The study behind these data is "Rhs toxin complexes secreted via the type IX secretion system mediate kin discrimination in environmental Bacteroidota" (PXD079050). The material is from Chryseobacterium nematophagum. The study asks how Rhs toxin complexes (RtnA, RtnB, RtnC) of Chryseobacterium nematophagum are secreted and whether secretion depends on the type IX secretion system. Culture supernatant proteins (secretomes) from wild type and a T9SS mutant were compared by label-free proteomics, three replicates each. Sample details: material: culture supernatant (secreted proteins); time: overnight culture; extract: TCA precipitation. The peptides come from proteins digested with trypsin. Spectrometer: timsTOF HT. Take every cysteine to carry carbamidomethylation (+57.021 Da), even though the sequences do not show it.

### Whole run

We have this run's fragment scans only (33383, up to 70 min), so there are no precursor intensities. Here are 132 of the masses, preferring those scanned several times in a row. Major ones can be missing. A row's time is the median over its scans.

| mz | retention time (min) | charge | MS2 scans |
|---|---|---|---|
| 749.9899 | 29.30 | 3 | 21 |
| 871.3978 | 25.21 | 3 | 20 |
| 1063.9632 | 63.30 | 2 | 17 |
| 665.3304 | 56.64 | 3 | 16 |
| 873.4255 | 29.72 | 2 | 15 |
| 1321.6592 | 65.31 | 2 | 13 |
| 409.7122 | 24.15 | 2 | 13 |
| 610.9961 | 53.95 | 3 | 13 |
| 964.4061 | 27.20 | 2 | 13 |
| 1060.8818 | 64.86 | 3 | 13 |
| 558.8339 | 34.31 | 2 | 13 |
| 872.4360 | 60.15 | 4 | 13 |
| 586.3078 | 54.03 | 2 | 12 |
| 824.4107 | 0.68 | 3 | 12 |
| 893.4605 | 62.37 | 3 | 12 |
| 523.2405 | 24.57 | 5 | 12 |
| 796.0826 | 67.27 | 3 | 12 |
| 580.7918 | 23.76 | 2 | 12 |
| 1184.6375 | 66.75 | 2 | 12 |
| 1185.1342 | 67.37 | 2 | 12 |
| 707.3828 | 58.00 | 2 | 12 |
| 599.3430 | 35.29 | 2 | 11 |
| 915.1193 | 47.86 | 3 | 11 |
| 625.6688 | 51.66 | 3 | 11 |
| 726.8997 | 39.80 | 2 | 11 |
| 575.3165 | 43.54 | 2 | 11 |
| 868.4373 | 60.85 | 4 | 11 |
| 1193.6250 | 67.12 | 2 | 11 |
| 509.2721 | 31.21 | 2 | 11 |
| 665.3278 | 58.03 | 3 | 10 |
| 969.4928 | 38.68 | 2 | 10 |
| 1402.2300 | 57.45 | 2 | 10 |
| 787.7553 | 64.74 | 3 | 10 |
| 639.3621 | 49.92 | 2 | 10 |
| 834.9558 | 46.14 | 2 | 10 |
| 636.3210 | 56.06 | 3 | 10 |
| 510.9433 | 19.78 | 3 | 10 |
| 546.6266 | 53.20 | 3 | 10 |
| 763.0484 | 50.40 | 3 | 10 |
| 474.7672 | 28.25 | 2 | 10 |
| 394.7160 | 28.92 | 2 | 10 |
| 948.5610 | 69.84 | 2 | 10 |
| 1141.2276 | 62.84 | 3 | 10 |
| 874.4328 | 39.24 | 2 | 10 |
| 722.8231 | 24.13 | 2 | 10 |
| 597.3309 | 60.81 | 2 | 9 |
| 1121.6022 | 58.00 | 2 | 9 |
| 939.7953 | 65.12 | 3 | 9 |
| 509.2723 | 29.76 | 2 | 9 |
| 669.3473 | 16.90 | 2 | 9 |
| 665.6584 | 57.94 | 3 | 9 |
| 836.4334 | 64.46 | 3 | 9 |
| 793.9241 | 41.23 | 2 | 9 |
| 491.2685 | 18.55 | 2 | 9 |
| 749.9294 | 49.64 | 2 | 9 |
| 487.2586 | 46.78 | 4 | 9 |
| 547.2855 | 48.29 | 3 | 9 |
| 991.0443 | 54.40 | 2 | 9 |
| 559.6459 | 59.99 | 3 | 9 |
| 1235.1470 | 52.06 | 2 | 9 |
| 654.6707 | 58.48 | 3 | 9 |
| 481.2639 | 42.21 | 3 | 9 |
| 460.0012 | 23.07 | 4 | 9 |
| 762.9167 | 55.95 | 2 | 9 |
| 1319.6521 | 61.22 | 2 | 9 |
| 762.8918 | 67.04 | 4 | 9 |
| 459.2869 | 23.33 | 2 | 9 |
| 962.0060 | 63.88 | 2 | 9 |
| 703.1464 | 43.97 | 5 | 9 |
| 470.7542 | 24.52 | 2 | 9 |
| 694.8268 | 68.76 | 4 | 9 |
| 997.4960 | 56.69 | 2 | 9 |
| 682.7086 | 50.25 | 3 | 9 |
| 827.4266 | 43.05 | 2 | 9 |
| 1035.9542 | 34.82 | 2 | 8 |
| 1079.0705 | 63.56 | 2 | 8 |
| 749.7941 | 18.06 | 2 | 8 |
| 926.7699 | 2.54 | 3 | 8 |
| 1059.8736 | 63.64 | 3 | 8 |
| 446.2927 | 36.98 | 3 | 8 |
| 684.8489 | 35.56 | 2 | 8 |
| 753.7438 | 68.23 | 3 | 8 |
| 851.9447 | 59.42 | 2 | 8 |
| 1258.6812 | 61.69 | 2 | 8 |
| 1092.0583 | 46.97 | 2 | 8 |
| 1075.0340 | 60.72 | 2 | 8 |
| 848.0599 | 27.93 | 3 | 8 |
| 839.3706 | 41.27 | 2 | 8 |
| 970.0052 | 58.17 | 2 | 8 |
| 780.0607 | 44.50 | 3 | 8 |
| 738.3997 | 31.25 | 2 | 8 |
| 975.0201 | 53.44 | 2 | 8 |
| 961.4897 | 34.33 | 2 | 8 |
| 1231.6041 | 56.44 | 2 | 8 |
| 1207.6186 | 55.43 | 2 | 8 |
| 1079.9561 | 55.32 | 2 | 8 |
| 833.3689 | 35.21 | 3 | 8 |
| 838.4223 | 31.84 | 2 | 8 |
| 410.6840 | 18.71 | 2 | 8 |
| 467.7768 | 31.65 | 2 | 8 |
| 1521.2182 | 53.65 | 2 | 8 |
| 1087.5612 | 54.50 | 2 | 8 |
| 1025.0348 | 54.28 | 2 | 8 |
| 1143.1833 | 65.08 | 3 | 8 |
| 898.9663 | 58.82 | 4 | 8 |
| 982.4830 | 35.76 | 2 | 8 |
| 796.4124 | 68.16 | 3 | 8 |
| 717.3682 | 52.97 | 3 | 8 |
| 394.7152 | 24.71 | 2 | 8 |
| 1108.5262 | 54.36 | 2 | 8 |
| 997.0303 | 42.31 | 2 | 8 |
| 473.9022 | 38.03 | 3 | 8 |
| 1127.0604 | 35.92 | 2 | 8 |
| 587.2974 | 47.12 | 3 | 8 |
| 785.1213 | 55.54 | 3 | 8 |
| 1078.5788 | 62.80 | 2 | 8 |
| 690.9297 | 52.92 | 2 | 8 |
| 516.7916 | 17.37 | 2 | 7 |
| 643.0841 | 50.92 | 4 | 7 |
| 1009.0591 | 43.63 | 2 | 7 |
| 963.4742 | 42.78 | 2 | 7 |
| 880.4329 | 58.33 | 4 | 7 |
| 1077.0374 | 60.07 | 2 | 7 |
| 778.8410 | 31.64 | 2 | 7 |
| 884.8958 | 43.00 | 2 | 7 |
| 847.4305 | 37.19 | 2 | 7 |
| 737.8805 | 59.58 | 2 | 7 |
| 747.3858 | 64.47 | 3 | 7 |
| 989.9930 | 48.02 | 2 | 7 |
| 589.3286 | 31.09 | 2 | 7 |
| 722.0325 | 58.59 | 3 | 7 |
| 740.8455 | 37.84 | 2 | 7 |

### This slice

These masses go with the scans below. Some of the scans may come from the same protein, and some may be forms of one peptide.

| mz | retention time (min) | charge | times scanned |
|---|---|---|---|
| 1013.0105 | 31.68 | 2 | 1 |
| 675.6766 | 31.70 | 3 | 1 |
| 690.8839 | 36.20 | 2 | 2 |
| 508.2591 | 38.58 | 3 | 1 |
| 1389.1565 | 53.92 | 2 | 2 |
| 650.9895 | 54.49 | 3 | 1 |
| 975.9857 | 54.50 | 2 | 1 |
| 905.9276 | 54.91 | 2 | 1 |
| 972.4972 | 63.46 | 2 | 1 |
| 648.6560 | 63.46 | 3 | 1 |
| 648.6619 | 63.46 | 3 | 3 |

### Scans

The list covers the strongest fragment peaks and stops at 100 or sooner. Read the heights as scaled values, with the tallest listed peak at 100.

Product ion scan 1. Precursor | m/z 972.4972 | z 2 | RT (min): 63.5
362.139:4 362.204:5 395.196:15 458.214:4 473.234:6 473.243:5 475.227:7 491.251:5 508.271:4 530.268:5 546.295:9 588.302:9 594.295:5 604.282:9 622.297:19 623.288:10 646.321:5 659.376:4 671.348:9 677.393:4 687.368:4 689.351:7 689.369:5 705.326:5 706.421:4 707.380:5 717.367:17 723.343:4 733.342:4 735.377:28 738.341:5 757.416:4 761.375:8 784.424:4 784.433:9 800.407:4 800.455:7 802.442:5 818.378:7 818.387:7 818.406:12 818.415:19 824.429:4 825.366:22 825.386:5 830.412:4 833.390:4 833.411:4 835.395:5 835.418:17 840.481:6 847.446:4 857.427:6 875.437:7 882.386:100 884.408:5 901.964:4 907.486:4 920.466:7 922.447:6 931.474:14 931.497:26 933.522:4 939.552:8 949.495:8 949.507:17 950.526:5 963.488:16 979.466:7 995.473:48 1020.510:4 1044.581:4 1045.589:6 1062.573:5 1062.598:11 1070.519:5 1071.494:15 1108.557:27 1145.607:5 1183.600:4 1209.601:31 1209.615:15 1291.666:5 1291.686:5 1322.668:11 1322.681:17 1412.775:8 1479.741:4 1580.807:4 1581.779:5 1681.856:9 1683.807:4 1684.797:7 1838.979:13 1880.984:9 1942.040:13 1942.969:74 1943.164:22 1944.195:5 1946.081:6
Peak labels: [(362.139, "int(TEM)"), (362.204, "b(3)"), (395.196, "y(3)"), (473.243, "b(4)-H2O"), (491.251, "b(4)"), (508.271, "y(4)"), (594.295, "a(5)"), (604.282, "b(5)-H2O"), (622.297, "b(5)"), (707.380, "a(6)"), (717.367, "b(6)-H2O"), (735.377, "b(6)"), (738.341, "y(6)"), (818.387, "y(8)-CH4SO"), (818.415, "b(7)-H2O"), (825.366, "y(7)"), (833.411, "y(15)-H2O(2+)"), (882.386, "y(8)"), (931.474, "y(9)-CH4SO"), (931.497, "b(8)-H2O"), (949.507, "b(8)"), (963.488, "precursor-H2O(2+)"), (995.473, "y(9)"), (1044.581, "b(9)-H2O"), (1045.589, "b(9)-H2O 13C"), (1062.598, "b(9)"), (1108.557, "y(10)"), (1145.607, "y(11)-CH4SO"), (1209.601, "y(11)"), (1322.681, "y(12)"), (1683.807, "y(15)"), (1684.797, "y(15) 13C")]
Match: FLTEMLTILGSDDITM(+15.99)K - 99%
Source protein: Beta sliding clamp (dnaN, A0A3M7TGK3)

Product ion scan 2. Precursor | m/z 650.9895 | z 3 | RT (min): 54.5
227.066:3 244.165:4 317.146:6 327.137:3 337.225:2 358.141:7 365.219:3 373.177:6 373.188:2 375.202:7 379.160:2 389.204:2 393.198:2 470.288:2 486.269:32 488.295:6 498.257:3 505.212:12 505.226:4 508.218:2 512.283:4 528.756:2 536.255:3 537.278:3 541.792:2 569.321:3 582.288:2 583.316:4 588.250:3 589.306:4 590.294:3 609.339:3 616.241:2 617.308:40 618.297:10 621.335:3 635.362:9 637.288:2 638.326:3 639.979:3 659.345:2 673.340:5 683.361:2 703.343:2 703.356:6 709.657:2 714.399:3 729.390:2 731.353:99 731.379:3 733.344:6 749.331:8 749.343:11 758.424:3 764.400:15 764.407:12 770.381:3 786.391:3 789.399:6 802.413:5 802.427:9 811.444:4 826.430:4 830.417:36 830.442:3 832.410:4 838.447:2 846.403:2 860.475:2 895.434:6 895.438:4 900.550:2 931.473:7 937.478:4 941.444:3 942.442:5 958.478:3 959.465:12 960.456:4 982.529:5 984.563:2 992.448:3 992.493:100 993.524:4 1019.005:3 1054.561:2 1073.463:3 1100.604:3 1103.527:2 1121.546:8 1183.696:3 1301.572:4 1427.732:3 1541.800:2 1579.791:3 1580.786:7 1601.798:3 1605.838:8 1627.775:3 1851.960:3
Peak labels: [(244.165, "y(2)"), (358.141, "int(EPM)"), (373.188, "b(3)"), (375.202, "y(3)"), (486.269, "b(4)"), (488.295, "y(4)"), (505.212, "int(PMEF)"), (528.756, "b(9)(2+)"), (617.308, "b(5)"), (618.297, "int(PMEFI)"), (635.362, "y(5)"), (703.356, "a(6)"), (731.353, "b(6)"), (733.344, "y(12)(2+)"), (749.331, "int(PMEFIM)"), (764.400, "y(6)"), (802.427, "a(7)"), (830.417, "b(7)"), (895.438, "y(7)"), (931.473, "a(8)"), (941.444, "b(8)-H2O"), (942.442, "b(8)-NH3"), (959.465, "b(8)"), (992.493, "y(8)"), (1103.527, "y(9)-H2O"), (1121.546, "y(9)")]
Match: RTDLMNVEPMEFIMPK - 99%
Source protein: Beta sliding clamp (dnaN, A0A3M7TGK3)

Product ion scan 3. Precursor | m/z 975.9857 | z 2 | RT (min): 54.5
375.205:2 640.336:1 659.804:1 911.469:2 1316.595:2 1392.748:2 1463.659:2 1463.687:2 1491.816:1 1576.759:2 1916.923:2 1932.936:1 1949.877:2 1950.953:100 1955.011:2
Peak labels: [(375.205, "y(3)"), (1316.595, "b(11)"), (1463.659, "b(12)"), (1576.759, "b(13)"), (1950.953, "precursor")]
Match: RTDLMNVEPMEFIMPK - 60%
Source protein: Beta sliding clamp (dnaN, A0A3M7TGK3), if the peptide is right

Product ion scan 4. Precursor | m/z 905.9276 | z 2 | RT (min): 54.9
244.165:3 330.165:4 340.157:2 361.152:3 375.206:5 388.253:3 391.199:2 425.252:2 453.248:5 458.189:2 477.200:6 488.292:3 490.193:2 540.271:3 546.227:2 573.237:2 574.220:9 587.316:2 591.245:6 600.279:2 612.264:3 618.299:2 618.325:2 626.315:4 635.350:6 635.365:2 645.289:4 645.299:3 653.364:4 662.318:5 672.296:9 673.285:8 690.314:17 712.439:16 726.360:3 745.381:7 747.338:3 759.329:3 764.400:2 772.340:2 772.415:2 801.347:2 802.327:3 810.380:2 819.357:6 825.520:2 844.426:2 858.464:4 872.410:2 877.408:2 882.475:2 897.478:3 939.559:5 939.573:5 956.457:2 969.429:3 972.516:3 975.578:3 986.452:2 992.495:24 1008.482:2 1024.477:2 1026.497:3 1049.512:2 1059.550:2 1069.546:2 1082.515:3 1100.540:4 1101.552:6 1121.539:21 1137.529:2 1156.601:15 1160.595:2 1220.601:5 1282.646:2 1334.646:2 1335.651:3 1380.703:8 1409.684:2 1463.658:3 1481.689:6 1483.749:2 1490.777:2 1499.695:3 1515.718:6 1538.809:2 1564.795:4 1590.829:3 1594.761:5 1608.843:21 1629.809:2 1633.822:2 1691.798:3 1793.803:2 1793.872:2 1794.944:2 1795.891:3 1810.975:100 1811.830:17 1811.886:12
Relative to scan 2, the neutral mass is about 140.11 Da lighter. Recurring here: scan 2's y(2), y(3), y(4), y(5), y(6), y(8) and y(9). Moved by the same mass: that scan's b(5) to 477.200 (b(4) here), b(6) to 591.245 (b(5) here), b(7) to 690.314 (b(6) here), b(8) to 819.357 (b(7) here).
Peak labels: [(244.165, "y(2)"), (330.165, "b(3)"), (361.152, "int(M(+15.99)NV)"), (375.206, "y(3)"), (477.200, "b(4)"), (488.292, "y(4)"), (490.193, "int(DLM(+15.99)N)"), (573.237, "b(5)-H2O"), (574.220, "b(5)-NH3"), (591.245, "b(5)"), (618.299, "int(PMEFI)"), (618.325, "y(5)-NH3"), (626.315, "b(6)-CH4SO"), (635.365, "y(5)"), (662.318, "a(6)"), (672.296, "b(6)-H2O"), (673.285, "b(6)-NH3"), (690.314, "b(6)"), (764.400, "y(6)"), (801.347, "b(7)-H2O"), (802.327, "b(7)-NH3"), (819.357, "b(7)"), (992.495, "y(8)"), (1121.539, "y(9)"), (1220.601, "y(10)"), (1334.646, "y(11)"), (1335.651, "y(11) 13C"), (1463.658, "y(12)-H2O"), (1481.689, "y(12)"), (1594.761, "y(13)"), (1691.798, "y(14)-H2O")]
Match: TDLM(+15.99)NVEPMEFIMPK - 99%
Source protein: Beta sliding clamp (dnaN, A0A3M7TGK3)

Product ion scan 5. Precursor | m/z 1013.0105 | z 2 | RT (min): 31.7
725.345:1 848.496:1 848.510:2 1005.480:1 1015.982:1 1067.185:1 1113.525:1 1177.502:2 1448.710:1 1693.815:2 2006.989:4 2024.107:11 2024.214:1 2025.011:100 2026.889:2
Peak labels: [(725.345, "y(6)"), (848.496, "b(8)"), (1177.502, "y(10)"), (1693.815, "b(15)"), (2025.011, "precursor")]
Match: LSGNILHLHAEDTEYANK - 60%
Source protein: Beta sliding clamp (dnaN, A0A3M7TGK3), if the peptide is right

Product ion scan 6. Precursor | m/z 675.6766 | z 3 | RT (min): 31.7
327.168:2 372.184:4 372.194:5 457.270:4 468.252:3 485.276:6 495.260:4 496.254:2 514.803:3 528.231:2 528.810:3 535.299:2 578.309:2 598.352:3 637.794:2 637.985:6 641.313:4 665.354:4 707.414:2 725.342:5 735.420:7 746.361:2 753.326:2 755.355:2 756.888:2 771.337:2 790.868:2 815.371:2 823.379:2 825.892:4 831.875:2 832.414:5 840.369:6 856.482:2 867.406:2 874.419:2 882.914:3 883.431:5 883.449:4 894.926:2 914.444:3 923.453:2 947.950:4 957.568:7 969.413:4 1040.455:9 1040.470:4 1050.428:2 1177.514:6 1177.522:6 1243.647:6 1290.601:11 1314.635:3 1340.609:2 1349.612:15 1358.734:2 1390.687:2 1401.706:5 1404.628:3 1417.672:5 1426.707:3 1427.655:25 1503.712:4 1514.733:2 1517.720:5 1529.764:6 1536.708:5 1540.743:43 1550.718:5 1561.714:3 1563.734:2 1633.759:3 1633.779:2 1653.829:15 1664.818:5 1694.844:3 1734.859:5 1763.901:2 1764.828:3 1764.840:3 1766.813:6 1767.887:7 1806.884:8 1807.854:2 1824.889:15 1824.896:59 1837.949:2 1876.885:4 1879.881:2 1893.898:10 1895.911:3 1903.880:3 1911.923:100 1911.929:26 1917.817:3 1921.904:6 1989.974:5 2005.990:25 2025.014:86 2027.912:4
Peak labels: [(372.184, "b(4)"), (468.252, "b(5)-NH3"), (485.276, "b(5)"), (495.260, "y(4)"), (528.810, "b(10)(2+)"), (598.352, "b(6)"), (725.342, "y(6)"), (735.420, "b(7)"), (756.888, "b(14)-H2O(2+)"), (840.369, "y(7)"), (874.419, "b(16)-NH3(2+)"), (882.914, "b(16)(2+)"), (947.950, "y(17)-NH3(2+)"), (969.413, "y(8)"), (1040.455, "y(9)"), (1177.514, "y(10)"), (1290.601, "y(11)"), (1401.706, "b(13)"), (1427.655, "y(12)"), (1540.743, "y(13)"), (1653.829, "y(14)"), (1764.840, "b(16)"), (1767.887, "y(15)"), (1806.884, "y(16)-H2O"), (1807.854, "y(16)-NH3"), (1824.889, "y(16)"), (1893.898, "y(17)-H2O"), (1911.923, "y(17)"), (2025.014, "precursor")]
Match: LSGNILHLHAEDTEYANK - 99%
Source protein: Beta sliding clamp (dnaN, A0A3M7TGK3)

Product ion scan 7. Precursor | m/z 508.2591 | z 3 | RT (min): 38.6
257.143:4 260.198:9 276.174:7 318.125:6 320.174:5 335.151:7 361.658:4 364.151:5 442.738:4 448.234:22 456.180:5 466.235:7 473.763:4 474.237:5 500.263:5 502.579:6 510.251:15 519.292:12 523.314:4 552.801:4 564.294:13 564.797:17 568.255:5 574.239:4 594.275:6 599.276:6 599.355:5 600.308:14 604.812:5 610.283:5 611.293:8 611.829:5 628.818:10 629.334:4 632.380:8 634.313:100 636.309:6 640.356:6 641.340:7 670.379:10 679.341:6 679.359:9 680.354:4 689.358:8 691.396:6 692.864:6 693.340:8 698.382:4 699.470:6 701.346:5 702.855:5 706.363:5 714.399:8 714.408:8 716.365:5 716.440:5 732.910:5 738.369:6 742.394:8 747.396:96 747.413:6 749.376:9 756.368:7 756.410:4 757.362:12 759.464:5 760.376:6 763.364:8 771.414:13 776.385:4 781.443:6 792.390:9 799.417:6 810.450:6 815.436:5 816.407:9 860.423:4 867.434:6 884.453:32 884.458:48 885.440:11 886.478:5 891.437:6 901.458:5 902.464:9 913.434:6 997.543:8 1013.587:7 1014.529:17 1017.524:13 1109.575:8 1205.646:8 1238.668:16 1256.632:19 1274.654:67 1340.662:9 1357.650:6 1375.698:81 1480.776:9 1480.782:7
Peak labels: [(318.125, "y(2)-NH3"), (335.151, "y(2)"), (364.151, "int(TFD)"), (442.738, "y(6)(2+)"), (448.234, "y(3)"), (502.579, "precursor-NH3(3+)"), (564.294, "y(8)(2+)"), (564.797, "y(8)(2+) 13C"), (628.818, "y(9)-H2O(2+)"), (634.313, "y(4)"), (679.341, "y(10)-H2O(2+)"), (747.396, "y(5)"), (776.385, "b(6)"), (867.434, "y(6)-NH3"), (884.458, "y(6)"), (1109.575, "y(8)-H2O"), (1256.632, "y(9)-H2O"), (1274.654, "y(9)"), (1375.698, "y(10)")]
Match: FTFDKHIWICR - 99%
Source protein: Beta sliding clamp (dnaN, A0A3M7TGK3)

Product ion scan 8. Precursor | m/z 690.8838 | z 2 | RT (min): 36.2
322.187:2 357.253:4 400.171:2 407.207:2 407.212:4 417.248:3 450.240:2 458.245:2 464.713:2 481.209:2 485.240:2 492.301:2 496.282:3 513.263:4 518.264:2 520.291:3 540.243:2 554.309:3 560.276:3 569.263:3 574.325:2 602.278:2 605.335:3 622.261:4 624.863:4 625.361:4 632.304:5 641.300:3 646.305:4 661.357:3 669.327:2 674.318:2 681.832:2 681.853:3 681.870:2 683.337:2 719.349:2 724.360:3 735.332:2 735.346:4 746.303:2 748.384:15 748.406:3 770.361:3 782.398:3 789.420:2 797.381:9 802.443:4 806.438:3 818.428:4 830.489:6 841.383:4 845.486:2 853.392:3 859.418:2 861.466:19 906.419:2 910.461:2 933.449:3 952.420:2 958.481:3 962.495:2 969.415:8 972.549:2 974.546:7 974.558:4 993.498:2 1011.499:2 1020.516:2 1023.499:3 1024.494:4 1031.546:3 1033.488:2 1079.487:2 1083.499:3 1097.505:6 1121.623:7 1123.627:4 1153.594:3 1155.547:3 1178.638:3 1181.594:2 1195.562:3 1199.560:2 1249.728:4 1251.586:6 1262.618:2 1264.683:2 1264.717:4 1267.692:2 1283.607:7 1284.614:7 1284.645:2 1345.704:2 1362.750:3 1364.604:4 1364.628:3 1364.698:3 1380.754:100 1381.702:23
Peak labels: [(407.212, "b(3)"), (492.301, "a(4)"), (520.291, "b(4)"), (574.325, "y(5)"), (625.361, "y(11)(2+)"), (661.357, "y(6)"), (681.870, "precursor-H2O(2+)"), (748.384, "y(7)"), (789.420, "b(7)-H2O"), (861.466, "y(8)"), (974.546, "y(9)"), (993.498, "b(9)"), (1121.623, "y(10)"), (1249.728, "y(11)"), (1380.754, "precursor")]
Match: MKFIISSGELQK - 99%
Source protein: Beta sliding clamp (dnaN, A0A3M7TGK3)

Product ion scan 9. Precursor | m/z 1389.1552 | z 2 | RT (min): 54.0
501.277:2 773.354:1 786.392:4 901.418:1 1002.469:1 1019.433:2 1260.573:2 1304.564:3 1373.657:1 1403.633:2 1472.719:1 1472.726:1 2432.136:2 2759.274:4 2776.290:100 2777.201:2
Peak labels: no assignments
Match: none found
A peptide near this m/z would explain some peaks: NMVTGAAQMDGAILVCAATDGPMPQTR, charge 2, m/z 1388.65; its peaks: y(4) 501.277, y(7) 786.392, y(8) 901.418, y(9) 1002.469, b(10) 1019.433, b(13) 1260.573, y(12) 1304.564, b(14) 1373.657, y(13) 1403.633, b(15) 1472.726, y(24) 2432.136

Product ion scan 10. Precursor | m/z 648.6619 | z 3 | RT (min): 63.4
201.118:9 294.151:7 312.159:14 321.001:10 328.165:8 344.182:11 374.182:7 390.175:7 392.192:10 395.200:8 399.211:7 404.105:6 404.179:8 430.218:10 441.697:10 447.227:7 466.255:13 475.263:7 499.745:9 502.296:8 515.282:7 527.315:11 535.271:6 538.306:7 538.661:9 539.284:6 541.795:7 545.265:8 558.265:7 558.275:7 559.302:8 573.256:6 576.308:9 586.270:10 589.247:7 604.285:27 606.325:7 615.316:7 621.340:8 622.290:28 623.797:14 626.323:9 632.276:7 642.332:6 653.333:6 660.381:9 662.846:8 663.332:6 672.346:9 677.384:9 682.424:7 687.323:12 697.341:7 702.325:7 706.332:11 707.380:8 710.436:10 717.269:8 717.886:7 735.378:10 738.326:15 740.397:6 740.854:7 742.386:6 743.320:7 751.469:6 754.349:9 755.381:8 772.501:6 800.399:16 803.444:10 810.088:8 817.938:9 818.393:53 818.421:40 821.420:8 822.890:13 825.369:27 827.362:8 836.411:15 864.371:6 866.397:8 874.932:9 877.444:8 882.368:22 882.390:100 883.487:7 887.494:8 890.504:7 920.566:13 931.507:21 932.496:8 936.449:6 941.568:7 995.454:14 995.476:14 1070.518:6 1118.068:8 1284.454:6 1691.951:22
The same neutral mass as scan 1, in a different charge state and at about the same time. The peaks in common include scan 1's b(5), b(6), y(3), y(6), y(7), y(8) and y(9).
Peak labels: [(294.151, "y(2)"), (312.159, "y(5)(2+)"), (344.182, "int(LTE)"), (395.200, "y(3)"), (404.179, "y(7)-H2O(2+)"), (441.697, "y(8)(2+)"), (604.285, "b(5)-H2O"), (622.290, "b(5)"), (653.333, "y(12)-NH3(2+)"), (707.380, "a(6)"), (735.378, "b(6)"), (738.326, "y(6)"), (818.393, "y(8)-CH4SO"), (818.421, "b(7)-H2O"), (825.369, "y(7)"), (836.411, "b(7)"), (864.371, "y(8)-H2O"), (882.390, "y(8)"), (931.507, "b(8)-H2O"), (995.476, "y(9)")]
Match: FLTEMLTILGSDDITM(+15.99)K - 99%
Source protein: Beta sliding clamp (dnaN, A0A3M7TGK3)

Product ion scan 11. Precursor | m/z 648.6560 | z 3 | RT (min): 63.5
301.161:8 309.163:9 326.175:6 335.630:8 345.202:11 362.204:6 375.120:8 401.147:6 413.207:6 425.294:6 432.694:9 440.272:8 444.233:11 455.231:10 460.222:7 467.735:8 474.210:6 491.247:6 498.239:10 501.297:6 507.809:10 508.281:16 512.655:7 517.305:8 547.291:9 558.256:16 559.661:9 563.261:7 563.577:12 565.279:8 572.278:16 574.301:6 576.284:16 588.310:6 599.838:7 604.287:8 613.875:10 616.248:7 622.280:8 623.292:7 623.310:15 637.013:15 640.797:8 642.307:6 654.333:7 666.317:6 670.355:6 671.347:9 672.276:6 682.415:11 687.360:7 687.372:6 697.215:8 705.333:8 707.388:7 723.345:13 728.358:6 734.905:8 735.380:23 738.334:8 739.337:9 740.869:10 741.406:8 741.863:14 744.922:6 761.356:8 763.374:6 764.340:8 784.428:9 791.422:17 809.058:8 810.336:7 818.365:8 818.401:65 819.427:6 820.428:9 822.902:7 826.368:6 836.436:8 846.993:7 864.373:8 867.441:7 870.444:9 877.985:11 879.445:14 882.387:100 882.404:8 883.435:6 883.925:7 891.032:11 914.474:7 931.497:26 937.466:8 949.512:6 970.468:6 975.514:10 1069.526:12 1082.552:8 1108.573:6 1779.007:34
The same precursor as scan 10 and at about the same time. Shared peaks include that scan's b(5), b(6), y(6) and y(8).
Peak labels: [(362.204, "b(3)"), (432.694, "y(8)-H2O(2+)"), (491.247, "b(4)"), (498.239, "y(9)(2+)"), (508.281, "y(4)"), (604.287, "b(5)-H2O"), (622.280, "b(5)"), (623.310, "y(5)"), (735.380, "b(6)"), (738.334, "y(6)"), (818.401, "b(7)-H2O"), (836.436, "b(7)"), (864.373, "y(8)-H2O"), (882.387, "y(8)"), (931.497, "b(8)-H2O"), (949.512, "b(8)"), (1108.573, "y(10)")]
Match: FLTEMLTILGSDDITM(+15.99)K - 90%
Source protein: Beta sliding clamp (dnaN, A0A3M7TGK3)

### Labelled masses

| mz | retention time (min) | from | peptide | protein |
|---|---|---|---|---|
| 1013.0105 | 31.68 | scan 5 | LSGNILHLHAEDTEYANK (uncertain) | dnaN, if the peptide is right |
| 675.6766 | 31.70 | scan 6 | LSGNILHLHAEDTEYANK | dnaN |
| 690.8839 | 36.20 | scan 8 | MKFIISSGELQK | dnaN |
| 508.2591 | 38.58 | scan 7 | FTFDKHIWICR | dnaN |
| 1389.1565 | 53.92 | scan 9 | unlabelled | - |
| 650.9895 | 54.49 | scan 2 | RTDLMNVEPMEFIMPK | dnaN |
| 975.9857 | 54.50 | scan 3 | RTDLMNVEPMEFIMPK (uncertain) | dnaN, if the peptide is right |
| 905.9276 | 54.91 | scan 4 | TDLM(+15.99)NVEPMEFIMPK | dnaN |
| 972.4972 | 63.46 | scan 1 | FLTEMLTILGSDDITM(+15.99)K | dnaN |
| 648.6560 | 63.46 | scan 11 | FLTEMLTILGSDDITM(+15.99)K | dnaN |
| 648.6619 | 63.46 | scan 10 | FLTEMLTILGSDDITM(+15.99)K | dnaN |

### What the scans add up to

- Scans 1, 2, 4, 6, 7, 8, 10 and 11: 6 peptides of Beta sliding clamp (dnaN, A0A3M7TGK3). These scans cover residues 1-12, 186-201, 229-239, 289-306 and 328-344 of its 376 residues. Scans 3 and 5 may belong here too.